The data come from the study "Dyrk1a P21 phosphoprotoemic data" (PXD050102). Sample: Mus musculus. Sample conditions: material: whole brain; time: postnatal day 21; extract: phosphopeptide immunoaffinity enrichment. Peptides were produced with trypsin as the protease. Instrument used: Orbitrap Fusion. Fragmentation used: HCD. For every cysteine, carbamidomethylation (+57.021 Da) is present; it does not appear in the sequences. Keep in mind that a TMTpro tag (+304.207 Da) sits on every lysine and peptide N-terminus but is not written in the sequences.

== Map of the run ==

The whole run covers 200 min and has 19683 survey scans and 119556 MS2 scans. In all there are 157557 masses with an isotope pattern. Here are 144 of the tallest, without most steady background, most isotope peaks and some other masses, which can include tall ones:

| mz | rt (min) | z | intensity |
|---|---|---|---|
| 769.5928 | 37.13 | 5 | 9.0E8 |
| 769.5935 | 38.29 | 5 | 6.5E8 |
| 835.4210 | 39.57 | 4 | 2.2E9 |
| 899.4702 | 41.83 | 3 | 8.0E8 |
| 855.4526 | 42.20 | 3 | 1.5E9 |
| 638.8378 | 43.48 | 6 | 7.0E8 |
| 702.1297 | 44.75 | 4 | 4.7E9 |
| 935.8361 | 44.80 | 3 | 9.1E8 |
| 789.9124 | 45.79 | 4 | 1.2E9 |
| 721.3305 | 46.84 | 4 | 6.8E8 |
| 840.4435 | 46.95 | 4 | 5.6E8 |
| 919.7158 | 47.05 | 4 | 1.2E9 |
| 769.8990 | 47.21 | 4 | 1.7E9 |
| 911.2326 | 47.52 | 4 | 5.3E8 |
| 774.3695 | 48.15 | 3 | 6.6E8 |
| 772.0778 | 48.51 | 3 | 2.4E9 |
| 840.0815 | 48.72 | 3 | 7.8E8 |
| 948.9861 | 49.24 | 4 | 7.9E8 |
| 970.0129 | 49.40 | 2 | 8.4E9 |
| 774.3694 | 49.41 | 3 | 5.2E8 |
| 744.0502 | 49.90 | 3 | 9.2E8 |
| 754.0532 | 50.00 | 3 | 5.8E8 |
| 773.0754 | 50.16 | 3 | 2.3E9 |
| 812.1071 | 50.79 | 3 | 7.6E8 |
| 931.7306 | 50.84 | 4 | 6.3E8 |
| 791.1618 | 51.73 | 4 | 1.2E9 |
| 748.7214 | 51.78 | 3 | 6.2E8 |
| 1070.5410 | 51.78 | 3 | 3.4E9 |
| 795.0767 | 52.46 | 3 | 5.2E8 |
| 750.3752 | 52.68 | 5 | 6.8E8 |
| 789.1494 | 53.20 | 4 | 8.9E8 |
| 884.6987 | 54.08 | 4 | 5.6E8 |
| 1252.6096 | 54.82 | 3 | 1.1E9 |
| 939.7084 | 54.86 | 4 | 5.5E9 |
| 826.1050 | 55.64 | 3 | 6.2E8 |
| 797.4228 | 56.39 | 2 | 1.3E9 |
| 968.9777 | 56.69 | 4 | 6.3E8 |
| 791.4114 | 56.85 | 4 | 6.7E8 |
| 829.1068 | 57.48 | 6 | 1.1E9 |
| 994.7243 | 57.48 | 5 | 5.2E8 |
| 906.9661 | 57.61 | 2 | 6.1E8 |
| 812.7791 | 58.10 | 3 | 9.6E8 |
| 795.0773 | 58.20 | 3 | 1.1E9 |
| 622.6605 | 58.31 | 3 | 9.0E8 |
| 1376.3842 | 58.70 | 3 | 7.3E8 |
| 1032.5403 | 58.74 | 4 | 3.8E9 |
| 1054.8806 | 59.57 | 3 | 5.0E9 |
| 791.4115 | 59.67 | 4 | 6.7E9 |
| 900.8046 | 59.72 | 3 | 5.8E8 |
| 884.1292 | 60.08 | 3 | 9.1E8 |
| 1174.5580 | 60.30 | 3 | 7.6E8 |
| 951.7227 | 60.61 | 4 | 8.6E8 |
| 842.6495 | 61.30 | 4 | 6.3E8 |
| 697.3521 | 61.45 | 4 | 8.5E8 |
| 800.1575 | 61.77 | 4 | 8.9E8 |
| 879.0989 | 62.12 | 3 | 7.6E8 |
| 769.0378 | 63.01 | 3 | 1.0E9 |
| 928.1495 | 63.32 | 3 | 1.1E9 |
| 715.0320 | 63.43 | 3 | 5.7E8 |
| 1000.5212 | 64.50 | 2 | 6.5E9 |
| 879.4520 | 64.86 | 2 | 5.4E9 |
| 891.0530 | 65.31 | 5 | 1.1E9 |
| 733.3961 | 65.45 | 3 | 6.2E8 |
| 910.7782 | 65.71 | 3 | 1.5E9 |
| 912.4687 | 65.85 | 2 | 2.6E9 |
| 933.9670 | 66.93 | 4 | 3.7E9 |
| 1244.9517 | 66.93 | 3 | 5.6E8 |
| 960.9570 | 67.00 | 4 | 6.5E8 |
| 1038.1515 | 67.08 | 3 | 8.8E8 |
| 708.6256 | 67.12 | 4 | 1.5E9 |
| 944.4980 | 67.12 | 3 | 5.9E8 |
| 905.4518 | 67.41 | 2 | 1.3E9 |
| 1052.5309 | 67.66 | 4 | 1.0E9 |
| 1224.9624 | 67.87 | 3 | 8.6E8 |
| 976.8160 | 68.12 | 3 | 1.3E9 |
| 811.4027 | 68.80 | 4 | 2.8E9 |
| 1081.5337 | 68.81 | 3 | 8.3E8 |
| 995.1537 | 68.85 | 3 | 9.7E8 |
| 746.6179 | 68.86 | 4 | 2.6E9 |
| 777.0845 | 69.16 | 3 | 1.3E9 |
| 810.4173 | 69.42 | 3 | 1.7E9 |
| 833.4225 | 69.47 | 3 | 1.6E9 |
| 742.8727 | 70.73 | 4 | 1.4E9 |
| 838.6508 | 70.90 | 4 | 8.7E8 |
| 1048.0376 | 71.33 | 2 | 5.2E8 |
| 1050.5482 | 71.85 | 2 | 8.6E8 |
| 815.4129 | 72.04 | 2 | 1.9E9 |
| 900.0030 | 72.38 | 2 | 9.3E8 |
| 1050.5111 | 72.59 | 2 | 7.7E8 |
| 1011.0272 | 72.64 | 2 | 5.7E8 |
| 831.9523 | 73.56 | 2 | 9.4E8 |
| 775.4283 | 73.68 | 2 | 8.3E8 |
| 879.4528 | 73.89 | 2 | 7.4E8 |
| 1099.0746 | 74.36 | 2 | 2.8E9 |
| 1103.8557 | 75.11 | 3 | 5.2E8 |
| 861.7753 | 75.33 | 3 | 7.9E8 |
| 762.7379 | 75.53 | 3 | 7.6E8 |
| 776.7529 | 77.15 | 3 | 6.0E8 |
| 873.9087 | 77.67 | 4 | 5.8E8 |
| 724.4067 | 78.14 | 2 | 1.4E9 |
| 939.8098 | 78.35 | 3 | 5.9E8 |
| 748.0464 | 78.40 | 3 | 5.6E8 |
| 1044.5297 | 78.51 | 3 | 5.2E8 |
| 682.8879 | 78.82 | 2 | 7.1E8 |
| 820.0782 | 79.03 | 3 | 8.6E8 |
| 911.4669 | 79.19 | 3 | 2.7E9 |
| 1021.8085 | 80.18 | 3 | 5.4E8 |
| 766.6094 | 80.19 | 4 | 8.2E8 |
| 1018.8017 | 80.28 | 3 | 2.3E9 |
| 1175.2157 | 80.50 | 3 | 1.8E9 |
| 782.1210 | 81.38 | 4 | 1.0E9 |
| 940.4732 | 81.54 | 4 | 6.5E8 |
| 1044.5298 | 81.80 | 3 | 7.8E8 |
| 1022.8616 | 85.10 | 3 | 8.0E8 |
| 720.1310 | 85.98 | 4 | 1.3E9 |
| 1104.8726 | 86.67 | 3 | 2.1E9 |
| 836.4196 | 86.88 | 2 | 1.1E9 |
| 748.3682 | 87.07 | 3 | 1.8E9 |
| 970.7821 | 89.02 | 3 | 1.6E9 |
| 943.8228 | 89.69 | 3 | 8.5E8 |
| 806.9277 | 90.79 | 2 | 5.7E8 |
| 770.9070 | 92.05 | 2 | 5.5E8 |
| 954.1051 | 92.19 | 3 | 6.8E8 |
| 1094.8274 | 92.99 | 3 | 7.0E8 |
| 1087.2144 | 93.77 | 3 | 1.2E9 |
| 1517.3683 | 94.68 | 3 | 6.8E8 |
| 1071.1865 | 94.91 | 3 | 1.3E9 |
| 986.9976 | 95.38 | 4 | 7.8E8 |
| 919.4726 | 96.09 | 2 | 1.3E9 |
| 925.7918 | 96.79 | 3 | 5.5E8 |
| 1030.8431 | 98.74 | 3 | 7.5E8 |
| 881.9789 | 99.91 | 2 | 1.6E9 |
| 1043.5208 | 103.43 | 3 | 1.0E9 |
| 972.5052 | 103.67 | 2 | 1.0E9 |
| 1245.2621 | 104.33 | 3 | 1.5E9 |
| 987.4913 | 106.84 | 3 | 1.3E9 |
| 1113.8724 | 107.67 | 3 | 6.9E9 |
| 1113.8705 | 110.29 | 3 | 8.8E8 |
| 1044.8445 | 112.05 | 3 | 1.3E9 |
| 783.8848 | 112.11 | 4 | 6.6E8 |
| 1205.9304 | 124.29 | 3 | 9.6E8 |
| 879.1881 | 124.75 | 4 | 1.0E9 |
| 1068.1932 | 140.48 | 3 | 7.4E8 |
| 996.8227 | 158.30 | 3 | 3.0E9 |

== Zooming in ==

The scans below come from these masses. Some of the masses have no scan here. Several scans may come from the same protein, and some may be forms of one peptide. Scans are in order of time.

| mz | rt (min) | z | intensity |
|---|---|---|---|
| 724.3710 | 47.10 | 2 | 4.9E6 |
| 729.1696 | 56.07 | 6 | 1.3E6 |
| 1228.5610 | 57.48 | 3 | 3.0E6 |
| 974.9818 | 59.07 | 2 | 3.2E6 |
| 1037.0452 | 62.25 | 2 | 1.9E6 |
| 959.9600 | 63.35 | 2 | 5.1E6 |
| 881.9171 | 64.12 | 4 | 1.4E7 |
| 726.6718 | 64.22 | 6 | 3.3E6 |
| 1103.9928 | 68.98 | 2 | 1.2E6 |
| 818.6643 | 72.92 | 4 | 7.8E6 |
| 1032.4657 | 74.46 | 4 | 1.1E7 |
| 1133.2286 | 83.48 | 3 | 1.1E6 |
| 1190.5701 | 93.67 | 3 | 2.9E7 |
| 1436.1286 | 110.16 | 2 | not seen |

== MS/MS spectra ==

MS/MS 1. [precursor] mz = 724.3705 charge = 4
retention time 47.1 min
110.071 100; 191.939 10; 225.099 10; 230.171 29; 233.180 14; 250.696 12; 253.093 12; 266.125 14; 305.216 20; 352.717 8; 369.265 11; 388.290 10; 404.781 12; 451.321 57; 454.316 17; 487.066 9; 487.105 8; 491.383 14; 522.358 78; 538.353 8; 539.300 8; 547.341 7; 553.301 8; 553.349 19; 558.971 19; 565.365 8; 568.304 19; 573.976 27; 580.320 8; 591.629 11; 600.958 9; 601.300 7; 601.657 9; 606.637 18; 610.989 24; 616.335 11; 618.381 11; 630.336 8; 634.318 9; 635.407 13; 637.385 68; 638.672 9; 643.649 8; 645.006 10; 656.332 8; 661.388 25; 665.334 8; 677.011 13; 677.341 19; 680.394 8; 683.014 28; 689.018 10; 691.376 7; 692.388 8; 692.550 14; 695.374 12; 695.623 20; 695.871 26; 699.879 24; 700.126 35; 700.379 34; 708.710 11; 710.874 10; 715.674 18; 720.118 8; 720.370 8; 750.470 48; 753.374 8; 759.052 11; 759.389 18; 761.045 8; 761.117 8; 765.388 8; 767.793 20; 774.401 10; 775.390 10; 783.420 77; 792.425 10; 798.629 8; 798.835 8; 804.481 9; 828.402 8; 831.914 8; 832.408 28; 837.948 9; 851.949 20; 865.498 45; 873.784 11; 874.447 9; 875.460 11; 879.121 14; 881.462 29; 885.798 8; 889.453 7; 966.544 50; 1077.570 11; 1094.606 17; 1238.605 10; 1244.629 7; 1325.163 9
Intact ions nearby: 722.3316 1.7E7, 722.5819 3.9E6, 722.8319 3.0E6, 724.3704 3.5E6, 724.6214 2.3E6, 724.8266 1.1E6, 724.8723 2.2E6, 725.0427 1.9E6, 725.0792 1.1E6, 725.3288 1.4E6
First choice: KAVES[+79.9663]TDEDHQTDLDAK (95%)
Matched peaks: 451.321 (y1 +K), 522.358 (y2 +A), 637.385 (y3 +D), 750.470 (y4 +L), 865.498 (y5 +D), 966.544 (y6 +T), 1094.606 (y7 +Q), 616.335 (y8(2+) +H), 369.265 (b1(2+) +K), 404.781 (b2(2+) +A), 454.316 (b3(2+) +V), 832.408 (b9(2+)), 600.958 (b10(3+) +H), 643.649 (b11(3+) +Q), 715.674 (b13(3+) +TD), 753.374 (b14(3+) +L), 1077.570 (y7-NH3), 665.334 (y9-NH3(2+)), 553.349 (b5-H3PO4(2+)), 661.388 (b7-H3PO4(2+)), 783.420 (b9-H3PO4(2+)), 851.949 (b10-H3PO4(2+)), 699.879 (prec-H3PO4(4+)), 720.118 (prec-NH3(4+)), 225.099 (internal DH-CO), 253.093 (internal DH), 266.125 (internal HQ), 110.071 (imm H), 305.216 (cleaved tag), 700.126 (prec-H3PO4(4+) 13C), 700.379 (prec-H3PO4(4+) 13C2), 720.370 (prec-NH3(4+) 13C)

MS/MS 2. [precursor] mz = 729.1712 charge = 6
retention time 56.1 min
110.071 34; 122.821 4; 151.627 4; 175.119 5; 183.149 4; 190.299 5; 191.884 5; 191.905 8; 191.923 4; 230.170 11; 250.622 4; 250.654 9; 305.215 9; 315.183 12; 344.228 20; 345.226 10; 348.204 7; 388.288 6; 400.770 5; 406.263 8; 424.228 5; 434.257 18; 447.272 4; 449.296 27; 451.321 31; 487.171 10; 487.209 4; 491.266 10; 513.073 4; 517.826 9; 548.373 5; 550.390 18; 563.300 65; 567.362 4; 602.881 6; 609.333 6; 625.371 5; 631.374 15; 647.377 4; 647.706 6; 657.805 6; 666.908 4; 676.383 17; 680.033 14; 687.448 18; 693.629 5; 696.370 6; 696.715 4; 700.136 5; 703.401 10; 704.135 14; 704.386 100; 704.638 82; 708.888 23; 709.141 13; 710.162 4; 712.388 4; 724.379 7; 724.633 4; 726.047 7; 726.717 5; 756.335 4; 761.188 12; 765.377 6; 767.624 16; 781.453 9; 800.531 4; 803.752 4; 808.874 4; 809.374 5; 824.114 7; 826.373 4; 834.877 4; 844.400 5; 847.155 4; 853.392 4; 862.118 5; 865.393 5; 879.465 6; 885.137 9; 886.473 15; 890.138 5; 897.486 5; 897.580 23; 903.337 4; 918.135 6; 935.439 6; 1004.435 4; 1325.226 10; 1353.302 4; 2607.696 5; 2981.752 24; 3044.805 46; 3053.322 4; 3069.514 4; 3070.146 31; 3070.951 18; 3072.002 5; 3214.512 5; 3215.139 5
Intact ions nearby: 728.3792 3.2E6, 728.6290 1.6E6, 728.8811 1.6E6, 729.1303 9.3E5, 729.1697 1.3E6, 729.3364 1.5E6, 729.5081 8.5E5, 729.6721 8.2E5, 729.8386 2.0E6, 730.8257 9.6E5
First choice: EELNGAMEHTNSNESDSS[+79.9663]PGRS[+79.9663]PM[+15.9949]QAVHPIHVK (25%); alternatively EELNGAMEHTNSNES[+79.9663]DSSPGRS[+79.9663]PM[+15.9949]QAVHPIHVK (15%); alternatively EELNGAMEHTNSNESDS[+79.9663]SPGRS[+79.9663]PM[+15.9949]QAVHPIHVK (10%); alternatively EELNGAMEHTNSNES[+79.9663]DSS[+79.9663]PGRSPM[+15.9949]QAVHPIHVK (10%); alternatively another sequence or form (40%)
These differ only in where the modification sits.
Matched peaks (best match): 451.321 (y1 +K), 550.390 (y2 +V), 687.448 (y3 +H), 344.228 (y3(2+)), 800.531 (y4 +I), 400.770 (y4(2+)), 897.580 (y5 +P), 449.296 (y5(2+)), 517.826 (y6(2+) +H), 567.362 (y7(2+) +V), 602.881 (y8(2+) +A), 666.908 (y9(2+) +Q), 434.257 (b1 +E), 563.300 (b2 +E), 676.383 (b3 +L), 809.374 (b12(2+)), 406.263 (a1), 348.204 (internal HPI), 447.272 (internal VHPI), 110.071 (imm H), 305.215 (cleaved tag)

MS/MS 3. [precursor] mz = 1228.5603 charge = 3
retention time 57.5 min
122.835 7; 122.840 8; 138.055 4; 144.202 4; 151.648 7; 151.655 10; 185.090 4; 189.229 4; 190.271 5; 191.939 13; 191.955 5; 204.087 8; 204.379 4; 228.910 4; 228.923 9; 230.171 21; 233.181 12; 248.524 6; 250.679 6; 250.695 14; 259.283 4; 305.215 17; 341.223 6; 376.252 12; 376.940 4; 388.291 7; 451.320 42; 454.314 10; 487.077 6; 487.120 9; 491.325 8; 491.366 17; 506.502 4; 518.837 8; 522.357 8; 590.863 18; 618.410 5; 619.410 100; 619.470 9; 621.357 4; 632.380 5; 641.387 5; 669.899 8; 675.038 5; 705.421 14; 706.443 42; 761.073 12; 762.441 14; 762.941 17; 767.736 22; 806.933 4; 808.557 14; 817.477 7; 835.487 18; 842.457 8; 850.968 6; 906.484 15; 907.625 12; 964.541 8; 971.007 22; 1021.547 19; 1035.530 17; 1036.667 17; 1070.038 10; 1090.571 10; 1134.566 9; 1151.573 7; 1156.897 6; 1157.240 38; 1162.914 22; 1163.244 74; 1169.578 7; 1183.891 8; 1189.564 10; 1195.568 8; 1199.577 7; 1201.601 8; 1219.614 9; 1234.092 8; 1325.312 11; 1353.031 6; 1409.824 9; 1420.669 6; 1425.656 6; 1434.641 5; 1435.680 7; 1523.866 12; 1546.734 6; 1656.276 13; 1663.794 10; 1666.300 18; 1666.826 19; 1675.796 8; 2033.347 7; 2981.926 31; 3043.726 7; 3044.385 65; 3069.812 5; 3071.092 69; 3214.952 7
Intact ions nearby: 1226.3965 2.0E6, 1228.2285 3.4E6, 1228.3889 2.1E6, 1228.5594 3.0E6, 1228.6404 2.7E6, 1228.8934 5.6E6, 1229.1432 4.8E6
First choice: AKVEGSTGANCQEES[+79.9663]EES[+79.9663]GEESPAK via the M+1 peak (99%)
Matched peaks: 451.320 (y1 +K), 522.357 (y2 +A), 619.410 (y3 +P), 706.443 (y4 +S), 835.487 (y5 +E), 1021.547 (y7 +GE), 376.252 (b1 +A), 808.557 (b2 +K), 907.625 (b3 +V), 454.314 (b3(2+)), 1036.667 (b4 +E), 518.837 (b4(2+)), 590.863 (b6(2+) +GS), 641.387 (b7(2+) +T), 669.899 (b8(2+) +G), 1409.824 (b9 +A), 705.421 (b9(2+)), 1523.866 (b10 +N), 762.441 (b10(2+)), 842.457 (b11(2+) +C), 906.484 (b12(2+) +Q), 971.007 (b13(2+) +E), 1035.530 (b14(2+) +E), 817.477 (y5-H2O), 1090.571 (y8-H3PO4), 1219.614 (y9-H3PO4), 632.380 (b7-H2O(2+)), 1070.038 (b15-H3PO4(2+)), 1134.566 (b16-H3PO4(2+)), 1195.568 (prec-H3PO4(3+)), 305.215 (cleaved tag), 762.941 (b10(2+) 13C)

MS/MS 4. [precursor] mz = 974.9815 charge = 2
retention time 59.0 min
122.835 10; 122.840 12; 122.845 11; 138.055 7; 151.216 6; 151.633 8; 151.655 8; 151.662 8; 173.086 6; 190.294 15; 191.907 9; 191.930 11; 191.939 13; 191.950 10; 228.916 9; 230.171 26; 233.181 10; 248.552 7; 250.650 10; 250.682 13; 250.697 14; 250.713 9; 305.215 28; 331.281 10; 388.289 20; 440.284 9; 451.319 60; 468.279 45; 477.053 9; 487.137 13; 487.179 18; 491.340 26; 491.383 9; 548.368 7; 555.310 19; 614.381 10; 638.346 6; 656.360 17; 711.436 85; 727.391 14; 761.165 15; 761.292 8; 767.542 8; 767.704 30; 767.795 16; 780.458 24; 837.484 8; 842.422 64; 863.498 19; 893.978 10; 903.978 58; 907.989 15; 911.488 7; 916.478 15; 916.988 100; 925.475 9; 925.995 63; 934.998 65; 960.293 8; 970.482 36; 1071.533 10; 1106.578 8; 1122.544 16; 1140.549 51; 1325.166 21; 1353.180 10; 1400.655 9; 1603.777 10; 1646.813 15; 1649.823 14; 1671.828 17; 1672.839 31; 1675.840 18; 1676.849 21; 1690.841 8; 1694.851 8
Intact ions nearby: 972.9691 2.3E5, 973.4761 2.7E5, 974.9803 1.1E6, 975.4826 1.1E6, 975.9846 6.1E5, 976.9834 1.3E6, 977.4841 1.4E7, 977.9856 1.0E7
First choice: YSTADQTS[+79.9663]PYK (99%)
Matched peaks: 451.319 (y1 +K), 614.381 (y2 +Y), 711.436 (y3 +P), 468.279 (b1 +Y), 555.310 (b2 +S), 656.360 (b3 +T), 727.391 (b4 +A), 842.422 (b5 +D), 970.482 (b6 +Q), 1071.533 (b7 +T), 780.458 (y4-H3PO4), 638.346 (b3-H2O), 1140.549 (b8-H3PO4), 1400.655 (b10-H3PO4), 440.284 (a1), 925.995 (prec-H3PO4(2+)), 305.215 (cleaved tag)

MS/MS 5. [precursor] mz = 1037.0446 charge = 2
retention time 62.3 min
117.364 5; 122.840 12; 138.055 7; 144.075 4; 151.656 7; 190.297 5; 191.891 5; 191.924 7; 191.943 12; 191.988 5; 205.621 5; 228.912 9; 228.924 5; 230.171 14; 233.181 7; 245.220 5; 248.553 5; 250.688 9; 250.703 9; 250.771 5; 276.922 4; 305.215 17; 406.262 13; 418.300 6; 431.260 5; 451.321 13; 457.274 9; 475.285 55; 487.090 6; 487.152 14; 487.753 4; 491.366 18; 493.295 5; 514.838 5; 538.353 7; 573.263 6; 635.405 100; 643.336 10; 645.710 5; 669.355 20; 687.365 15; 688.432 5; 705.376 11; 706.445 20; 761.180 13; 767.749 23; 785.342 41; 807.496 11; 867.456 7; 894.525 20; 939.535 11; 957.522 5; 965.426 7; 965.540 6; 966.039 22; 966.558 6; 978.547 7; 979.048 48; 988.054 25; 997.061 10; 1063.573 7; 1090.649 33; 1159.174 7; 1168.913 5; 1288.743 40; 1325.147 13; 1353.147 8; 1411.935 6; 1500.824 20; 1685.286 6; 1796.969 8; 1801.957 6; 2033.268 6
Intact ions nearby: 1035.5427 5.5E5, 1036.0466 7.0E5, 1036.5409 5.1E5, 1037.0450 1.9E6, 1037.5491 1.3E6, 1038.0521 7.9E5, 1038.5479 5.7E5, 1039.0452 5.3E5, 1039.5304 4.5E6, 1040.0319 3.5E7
First choice: TS[+79.9663]PDPTPVSTAPSK (99%)
Matched peaks: 451.321 (y1 +K), 538.353 (y2 +S), 635.405 (y3 +P), 706.445 (y4 +A), 807.496 (y5 +T), 894.525 (y6 +S), 1090.649 (y8 +PV), 1288.743 (y10 +PT), 1500.824 (y12 +PD), 406.262 (b1 +T), 573.263 (b2 +S[+79.9663]), 785.342 (b4 +PD), 688.432 (y4-H2O), 475.285 (b2-H3PO4), 687.365 (b4-H3PO4), 965.426 (b6-H2O), 988.054 (prec-H3PO4(2+)), 305.215 (cleaved tag)

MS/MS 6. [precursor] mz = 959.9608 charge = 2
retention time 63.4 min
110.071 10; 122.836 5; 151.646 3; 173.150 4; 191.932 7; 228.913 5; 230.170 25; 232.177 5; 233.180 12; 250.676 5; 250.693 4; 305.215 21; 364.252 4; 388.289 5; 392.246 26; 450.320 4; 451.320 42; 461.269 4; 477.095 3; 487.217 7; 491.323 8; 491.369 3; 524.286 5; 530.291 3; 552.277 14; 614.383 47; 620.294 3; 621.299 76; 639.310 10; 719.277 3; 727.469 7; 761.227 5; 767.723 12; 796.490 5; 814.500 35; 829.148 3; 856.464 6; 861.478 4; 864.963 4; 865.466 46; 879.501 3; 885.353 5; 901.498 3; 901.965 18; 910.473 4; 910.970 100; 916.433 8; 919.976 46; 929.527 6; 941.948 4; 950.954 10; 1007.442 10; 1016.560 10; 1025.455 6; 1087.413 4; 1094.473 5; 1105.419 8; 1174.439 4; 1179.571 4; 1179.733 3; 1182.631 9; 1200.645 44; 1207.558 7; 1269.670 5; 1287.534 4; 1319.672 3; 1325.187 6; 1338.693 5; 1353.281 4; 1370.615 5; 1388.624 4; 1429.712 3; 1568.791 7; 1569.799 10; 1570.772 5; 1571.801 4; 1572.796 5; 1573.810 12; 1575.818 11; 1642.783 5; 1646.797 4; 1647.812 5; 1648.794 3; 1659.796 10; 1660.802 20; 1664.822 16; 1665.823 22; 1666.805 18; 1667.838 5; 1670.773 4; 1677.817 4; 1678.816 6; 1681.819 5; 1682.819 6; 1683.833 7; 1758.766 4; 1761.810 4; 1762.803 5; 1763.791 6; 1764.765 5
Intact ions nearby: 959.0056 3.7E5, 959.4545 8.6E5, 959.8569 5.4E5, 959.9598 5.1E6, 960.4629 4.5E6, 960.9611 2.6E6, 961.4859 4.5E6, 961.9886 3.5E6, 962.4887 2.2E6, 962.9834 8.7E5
First choice: SCS[+79.9663]PSSDSIYK (99%)
Matched peaks: 451.320 (y1 +K), 614.383 (y2 +Y), 727.469 (y3 +I), 814.500 (y4 +S), 929.527 (y5 +D), 1016.560 (y6 +S), 1200.645 (y8 +PS), 392.246 (b1 +S), 552.277 (b2 +C), 719.277 (b3 +S[+79.9663]), 1105.419 (b7), 796.490 (y4-H2O), 1182.631 (y8-H2O), 1269.670 (y9-H3PO4), 621.299 (b3-H3PO4), 885.353 (b5-H2O), 1007.442 (b7-H3PO4), 1087.413 (b7-H2O), 1094.473 (b8-H3PO4), 1174.439 (b8-H2O), 1207.558 (b9-H3PO4), 1287.534 (b9-H2O), 1370.615 (b10-H3PO4), 364.252 (a1), 524.286 (a2), 910.970 (prec-H3PO4(2+)), 950.954 (prec-H2O(2+)), 305.215 (cleaved tag)

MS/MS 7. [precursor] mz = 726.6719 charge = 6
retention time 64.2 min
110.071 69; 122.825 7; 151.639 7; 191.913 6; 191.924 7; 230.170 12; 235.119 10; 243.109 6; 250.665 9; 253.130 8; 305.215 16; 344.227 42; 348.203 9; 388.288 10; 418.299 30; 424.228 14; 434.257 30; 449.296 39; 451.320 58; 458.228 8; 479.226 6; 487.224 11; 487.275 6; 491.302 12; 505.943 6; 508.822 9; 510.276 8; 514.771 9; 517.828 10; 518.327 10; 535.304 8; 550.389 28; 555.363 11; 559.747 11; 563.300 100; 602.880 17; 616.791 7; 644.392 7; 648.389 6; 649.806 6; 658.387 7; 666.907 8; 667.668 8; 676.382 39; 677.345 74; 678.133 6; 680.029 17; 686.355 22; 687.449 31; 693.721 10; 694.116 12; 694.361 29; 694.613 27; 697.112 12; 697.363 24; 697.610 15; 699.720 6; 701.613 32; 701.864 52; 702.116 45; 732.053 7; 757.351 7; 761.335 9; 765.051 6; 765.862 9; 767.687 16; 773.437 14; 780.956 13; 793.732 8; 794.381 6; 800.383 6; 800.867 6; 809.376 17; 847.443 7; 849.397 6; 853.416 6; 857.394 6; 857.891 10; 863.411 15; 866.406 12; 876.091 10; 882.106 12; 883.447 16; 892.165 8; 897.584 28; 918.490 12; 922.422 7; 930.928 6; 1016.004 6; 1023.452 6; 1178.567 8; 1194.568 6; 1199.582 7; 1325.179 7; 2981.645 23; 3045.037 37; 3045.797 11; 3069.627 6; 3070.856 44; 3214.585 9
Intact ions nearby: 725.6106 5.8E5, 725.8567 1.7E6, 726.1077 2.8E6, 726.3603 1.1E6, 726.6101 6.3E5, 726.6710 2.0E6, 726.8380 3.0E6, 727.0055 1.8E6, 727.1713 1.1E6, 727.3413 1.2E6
First choice: EELNGAMEHTNSNESDSS[+79.9663]PGRS[+79.9663]PMQAVHPIHVK via the M+1 peak (45%); alternatively EELNGAMEHTNSNESDS[+79.9663]SPGRS[+79.9663]PMQAVHPIHVK via the M+1 peak (15%); alternatively EELNGAMEHTNSNES[+79.9663]DSSPGRS[+79.9663]PMQAVHPIHVK via the M+1 peak (15%); alternatively EELNGAMEHTNSNESDS[+79.9663]S[+79.9663]PGRSPMQAVHPIHVK via the M+1 peak (10%); alternatively another sequence or form (15%)
These differ only in where the modification sits.
Matched peaks (best match): 451.320 (y1 +K), 550.389 (y2 +V), 687.449 (y3 +H), 344.227 (y3(2+)), 897.584 (y5 +PI), 449.296 (y5(2+)), 517.828 (y6(2+) +H), 602.880 (y8(2+) +AV), 666.907 (y9(2+) +Q), 780.956 (y11(2+) +PM), 680.029 (y15(3+)), 434.257 (b1 +E), 563.300 (b2 +E), 676.382 (b3 +L), 847.443 (b5 +NG), 918.490 (b6 +A), 1178.567 (b8 +ME), 765.862 (b11(2+) +HTN), 809.376 (b12(2+) +S), 866.406 (b13(2+) +N), 930.928 (b14(2+) +E), 658.387 (y9-NH3(2+)), 649.806 (b9-NH3(2+)), 757.351 (b11-NH3(2+)), 800.867 (b12-NH3(2+)), 857.394 (b13-H2O(2+)), 857.891 (b13-NH3(2+)), 535.304 (a2), 648.389 (a3), 235.119 (internal HP), 243.109 (internal NGA), 348.203 (internal HPI), 110.071 (imm H), 305.215 (cleaved tag), 518.327 (y6(2+) 13C)

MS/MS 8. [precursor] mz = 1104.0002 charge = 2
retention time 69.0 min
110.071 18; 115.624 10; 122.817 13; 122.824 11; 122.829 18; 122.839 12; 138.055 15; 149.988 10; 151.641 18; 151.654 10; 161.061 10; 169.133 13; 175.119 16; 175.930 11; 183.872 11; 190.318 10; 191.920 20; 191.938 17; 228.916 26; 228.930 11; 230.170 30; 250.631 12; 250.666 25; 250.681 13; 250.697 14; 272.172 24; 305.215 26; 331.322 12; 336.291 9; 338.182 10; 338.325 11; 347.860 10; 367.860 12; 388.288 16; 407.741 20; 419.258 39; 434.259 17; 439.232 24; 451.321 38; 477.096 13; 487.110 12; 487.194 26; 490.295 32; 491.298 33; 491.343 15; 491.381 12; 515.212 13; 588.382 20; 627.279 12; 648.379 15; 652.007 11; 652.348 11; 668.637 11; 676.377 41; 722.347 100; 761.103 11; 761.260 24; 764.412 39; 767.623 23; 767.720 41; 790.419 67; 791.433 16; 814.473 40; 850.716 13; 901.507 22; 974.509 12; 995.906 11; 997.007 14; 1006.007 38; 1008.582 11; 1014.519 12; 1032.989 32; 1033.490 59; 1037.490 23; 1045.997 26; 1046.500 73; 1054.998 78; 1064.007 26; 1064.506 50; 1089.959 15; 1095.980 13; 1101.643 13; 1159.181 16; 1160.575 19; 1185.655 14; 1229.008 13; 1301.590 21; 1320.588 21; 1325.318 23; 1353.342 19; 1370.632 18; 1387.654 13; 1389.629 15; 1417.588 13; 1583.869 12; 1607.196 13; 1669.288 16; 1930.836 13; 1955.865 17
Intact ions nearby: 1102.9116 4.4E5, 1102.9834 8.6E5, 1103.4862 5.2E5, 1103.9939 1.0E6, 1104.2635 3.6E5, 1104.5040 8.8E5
First choice: NAWNPSGEGTS[+79.9663]PGETYR (85%); alternatively NAWNPSGEGT[+79.9663]SPGETYR (10%)
These differ only in where the modification sits.
Matched peaks (best match): 175.119 (y1 +R), 338.182 (y2 +Y), 439.232 (y3 +T), 722.347 (y6 +PGE), 1417.588 (y13), 419.258 (b1 +N), 490.295 (b2 +A), 676.377 (b3 +W), 790.419 (b4 +N), 974.509 (b6 +PS), 1160.575 (b8 +GE), 487.194 (y8-NH3(2+)), 515.212 (y9-H2O(2+)), 1301.590 (b10-NH3), 1387.654 (b11-H3PO4), 648.379 (a3), 1054.998 (prec-H3PO4(2+)), 305.215 (cleaved tag)

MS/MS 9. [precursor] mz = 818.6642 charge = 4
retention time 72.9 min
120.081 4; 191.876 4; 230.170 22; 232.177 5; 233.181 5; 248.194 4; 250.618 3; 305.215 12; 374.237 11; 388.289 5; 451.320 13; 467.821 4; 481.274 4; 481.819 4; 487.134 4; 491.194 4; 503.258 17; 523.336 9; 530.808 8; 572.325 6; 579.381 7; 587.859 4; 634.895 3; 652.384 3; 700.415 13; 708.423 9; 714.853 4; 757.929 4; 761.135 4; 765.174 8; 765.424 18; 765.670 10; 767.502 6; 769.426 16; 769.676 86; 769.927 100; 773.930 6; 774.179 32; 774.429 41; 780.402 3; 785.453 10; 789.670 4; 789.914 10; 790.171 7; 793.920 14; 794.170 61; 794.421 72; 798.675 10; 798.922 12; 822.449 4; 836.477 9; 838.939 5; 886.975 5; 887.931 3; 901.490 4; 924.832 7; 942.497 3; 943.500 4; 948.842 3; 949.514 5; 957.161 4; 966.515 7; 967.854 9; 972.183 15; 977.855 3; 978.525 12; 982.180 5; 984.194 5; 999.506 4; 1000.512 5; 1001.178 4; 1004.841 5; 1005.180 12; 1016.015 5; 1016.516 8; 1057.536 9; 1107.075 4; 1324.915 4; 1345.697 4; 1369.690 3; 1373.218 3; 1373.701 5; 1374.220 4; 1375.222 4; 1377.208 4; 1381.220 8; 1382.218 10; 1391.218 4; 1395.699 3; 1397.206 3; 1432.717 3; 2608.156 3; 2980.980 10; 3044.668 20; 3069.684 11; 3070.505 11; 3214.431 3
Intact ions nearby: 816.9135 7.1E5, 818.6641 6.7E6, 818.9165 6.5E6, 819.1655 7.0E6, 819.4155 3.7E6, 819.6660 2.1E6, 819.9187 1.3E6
First choice: S[+79.9663]GKVT[+79.9663]EEEEDMKQEQK (99%)
Matched peaks: 451.320 (y1 +K), 579.381 (y2 +Q), 708.423 (y3 +E), 836.477 (y4 +Q), 634.895 (y5(2+) +K), 700.415 (y6(2+) +M), 757.929 (y7(2+) +D), 822.449 (y8(2+) +E), 886.975 (y9(2+) +E), 1016.015 (y11(2+) +EE), 481.274 (b3(2+) +S[+79.9663]GK), 530.808 (b4(2+) +V), 942.497 (y10-H2O(2+)), 1057.536 (y12-H3PO4(2+)), 1107.075 (y13-H3PO4(2+)), 481.819 (b4-H3PO4(2+)), 572.325 (b5-H3PO4(2+)), 887.931 (b10-H3PO4(2+)), 794.170 (prec-H3PO4(4+)), 305.215 (cleaved tag), 794.421 (prec-H3PO4(4+) 13C), 1016.516 (y11(2+) 13C)

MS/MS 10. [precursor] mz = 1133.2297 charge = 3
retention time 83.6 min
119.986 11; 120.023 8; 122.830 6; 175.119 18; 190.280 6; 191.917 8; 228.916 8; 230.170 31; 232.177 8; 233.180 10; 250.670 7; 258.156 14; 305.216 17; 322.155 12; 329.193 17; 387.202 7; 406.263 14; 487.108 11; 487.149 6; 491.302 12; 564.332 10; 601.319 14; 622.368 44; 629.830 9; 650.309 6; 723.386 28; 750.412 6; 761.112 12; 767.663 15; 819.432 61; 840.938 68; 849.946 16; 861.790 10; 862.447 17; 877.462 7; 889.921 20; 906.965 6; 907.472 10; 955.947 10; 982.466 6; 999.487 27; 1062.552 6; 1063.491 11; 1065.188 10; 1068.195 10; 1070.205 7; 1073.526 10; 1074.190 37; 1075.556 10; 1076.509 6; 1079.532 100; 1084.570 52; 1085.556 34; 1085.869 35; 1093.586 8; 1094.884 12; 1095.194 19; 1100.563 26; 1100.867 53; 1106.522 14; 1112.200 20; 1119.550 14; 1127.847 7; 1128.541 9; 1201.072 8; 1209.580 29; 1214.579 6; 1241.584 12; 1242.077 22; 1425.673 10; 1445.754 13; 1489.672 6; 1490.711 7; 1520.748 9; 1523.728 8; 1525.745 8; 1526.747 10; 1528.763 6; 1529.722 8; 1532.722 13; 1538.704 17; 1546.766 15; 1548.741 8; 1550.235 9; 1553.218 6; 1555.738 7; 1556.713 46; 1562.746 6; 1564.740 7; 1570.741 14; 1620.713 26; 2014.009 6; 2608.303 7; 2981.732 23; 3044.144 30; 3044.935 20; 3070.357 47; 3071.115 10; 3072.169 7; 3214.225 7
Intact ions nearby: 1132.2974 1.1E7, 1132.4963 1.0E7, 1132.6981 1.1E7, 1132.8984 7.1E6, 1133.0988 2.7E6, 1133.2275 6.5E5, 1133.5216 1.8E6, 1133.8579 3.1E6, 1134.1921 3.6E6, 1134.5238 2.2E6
First choice: not identified

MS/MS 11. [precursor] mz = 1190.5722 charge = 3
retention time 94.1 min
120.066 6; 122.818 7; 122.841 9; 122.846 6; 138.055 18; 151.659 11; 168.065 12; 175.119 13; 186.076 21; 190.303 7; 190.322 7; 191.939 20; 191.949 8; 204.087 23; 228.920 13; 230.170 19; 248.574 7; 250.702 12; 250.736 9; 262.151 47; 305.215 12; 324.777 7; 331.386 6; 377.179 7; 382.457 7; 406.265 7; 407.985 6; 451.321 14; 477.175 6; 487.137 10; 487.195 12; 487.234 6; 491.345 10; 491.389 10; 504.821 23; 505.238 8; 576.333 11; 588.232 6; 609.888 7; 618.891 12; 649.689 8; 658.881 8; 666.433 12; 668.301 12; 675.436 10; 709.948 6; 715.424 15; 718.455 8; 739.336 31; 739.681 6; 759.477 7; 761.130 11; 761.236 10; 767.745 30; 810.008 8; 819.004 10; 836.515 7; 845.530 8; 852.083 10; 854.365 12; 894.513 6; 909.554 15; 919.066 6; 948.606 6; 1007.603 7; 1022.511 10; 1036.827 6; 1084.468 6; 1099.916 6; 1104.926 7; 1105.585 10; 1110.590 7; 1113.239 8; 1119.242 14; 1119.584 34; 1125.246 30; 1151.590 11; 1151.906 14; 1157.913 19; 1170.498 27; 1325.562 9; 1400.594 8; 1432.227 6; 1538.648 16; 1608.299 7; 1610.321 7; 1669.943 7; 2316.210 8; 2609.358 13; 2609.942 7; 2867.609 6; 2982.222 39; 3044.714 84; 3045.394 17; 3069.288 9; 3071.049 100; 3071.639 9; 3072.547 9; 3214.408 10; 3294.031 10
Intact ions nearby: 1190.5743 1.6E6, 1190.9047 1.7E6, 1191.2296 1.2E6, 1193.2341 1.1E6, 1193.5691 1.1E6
First choice: TTS[+79.9663]KPLISVTAQSS[+79.9663]TESTQDAYQDSR (45%); alternatively TT[+79.9663]SKPLISVTAQSS[+79.9663]TESTQDAYQDSR (25%); alternatively TTS[+79.9663]KPLISVTAQS[+79.9663]STESTQDAYQDSR (15%); alternatively TT[+79.9663]SKPLISVTAQS[+79.9663]STESTQDAYQDSR (10%)
These differ only in where the modification sits.
Matched peaks (best match): 175.119 (y1 +R), 262.151 (y2 +S), 377.179 (y3 +D), 505.238 (y4 +Q), 668.301 (y5 +Y), 739.336 (y6 +A), 854.365 (y7 +D), 1170.498 (y10 +STQ), 1400.594 (y12 +TE), 406.265 (b1 +T), 658.881 (b6(2+)), 715.424 (b7(2+) +I), 894.513 (b11(2+)), 3045.394 (y24-H2O), 576.333 (b3-H3PO4), 504.821 (b4-H3PO4(2+)), 609.888 (b6-H3PO4(2+)), 666.433 (b7-H3PO4(2+)), 709.948 (b8-H3PO4(2+)), 759.477 (b9-H3PO4(2+)), 810.008 (b10-H3PO4(2+)), 845.530 (b11-H3PO4(2+)), 909.554 (b12-H3PO4(2+)), 1157.913 (prec-H3PO4(3+)), 305.215 (cleaved tag)

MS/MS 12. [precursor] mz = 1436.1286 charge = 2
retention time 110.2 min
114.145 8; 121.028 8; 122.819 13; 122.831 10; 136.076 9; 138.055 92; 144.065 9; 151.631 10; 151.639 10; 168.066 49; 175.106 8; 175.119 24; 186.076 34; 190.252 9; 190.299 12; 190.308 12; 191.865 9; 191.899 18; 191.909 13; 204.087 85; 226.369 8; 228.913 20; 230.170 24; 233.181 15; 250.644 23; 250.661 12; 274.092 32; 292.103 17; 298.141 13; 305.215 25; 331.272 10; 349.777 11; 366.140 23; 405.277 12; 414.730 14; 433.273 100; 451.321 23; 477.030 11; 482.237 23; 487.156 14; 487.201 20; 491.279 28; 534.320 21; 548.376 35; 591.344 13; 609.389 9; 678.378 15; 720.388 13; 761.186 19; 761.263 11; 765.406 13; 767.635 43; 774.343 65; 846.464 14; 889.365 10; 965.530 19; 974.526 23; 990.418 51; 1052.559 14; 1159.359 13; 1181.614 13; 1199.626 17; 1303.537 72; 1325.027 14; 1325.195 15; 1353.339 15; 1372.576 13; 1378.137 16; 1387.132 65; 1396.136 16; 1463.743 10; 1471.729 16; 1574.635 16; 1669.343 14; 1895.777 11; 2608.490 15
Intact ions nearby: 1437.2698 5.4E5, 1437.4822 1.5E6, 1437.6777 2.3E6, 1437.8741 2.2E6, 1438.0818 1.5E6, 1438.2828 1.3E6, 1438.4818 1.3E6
First choice: QTGSSLSSFMAS[+79.9663]PTDTDYEYGSR (99%)
Matched peaks: 175.119 (y1 +R), 482.237 (y4 +YGS), 774.343 (y6 +YE), 889.365 (y7 +D), 990.418 (y8 +T), 1303.537 (y11 +PTD), 433.273 (b1 +Q), 534.320 (b2 +T), 591.344 (b3 +G), 678.378 (b4 +S), 765.406 (b5 +S), 965.530 (b7 +LS), 1052.559 (b8 +S), 1199.626 (b9 +F), 1372.576 (y12-H3PO4), 1574.635 (y14-H3PO4), 1895.777 (y17-H3PO4), 1181.614 (b9-H2O), 405.277 (a1), 1387.132 (prec-H3PO4(2+)), 136.076 (imm Y), 305.215 (cleaved tag)

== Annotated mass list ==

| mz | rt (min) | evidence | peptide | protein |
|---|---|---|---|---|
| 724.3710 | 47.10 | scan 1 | KAVES[+79.9663]TDEDHQTDLDAK | Hirip3 |
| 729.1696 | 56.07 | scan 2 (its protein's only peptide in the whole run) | EELNGAMEHTNSNESDSS[+79.9663]PGRS[+79.9663]PM[+15.9949]QAVHPIHVK (only a guess) | Foxp1, if the peptide is right (rests on one peptide) |
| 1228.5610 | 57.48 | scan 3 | AKVEGSTGANCQEES[+79.9663]EES[+79.9663]GEESPAK via the M+1 peak | Hirip3 |
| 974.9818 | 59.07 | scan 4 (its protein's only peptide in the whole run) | YSTADQTS[+79.9663]PYK | Ccser1 (rests on one peptide) |
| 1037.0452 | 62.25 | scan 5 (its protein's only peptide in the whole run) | TS[+79.9663]PDPTPVSTAPSK | Nfatc2 (rests on one peptide) |
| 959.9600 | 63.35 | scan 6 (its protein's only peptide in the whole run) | SCS[+79.9663]PSSDSIYK | Efs (rests on one peptide) |
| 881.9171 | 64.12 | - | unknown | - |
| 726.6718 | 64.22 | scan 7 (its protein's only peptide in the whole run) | EELNGAMEHTNSNESDSS[+79.9663]PGRS[+79.9663]PMQAVHPIHVK via the M+1 peak (site uncertain) | Foxp1 (rests on one peptide) |
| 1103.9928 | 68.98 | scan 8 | NAWNPSGEGTS[+79.9663]PGETYR (site uncertain) | Hirip3 |
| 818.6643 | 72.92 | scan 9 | S[+79.9663]GKVT[+79.9663]EEEEDMKQEQK | Hirip3 |
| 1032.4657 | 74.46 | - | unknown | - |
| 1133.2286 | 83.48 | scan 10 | unknown | - |
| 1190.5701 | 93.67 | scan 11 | TTS[+79.9663]KPLISVTAQSS[+79.9663]TESTQDAYQDSR (site uncertain) | Dlgap2 |
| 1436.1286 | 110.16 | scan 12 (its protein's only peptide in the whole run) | QTGSSLSSFMAS[+79.9663]PTDTDYEYGSR | Tmem198 (rests on one peptide) |

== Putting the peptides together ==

- Scans 1, 3, 8 and 9: 4 peptides of HIRA-interacting protein 3 (Hirip3, Q8BLH7). These scans cover residues 130-146, 163-178, 217-241 and 554-570 of its 601 residues.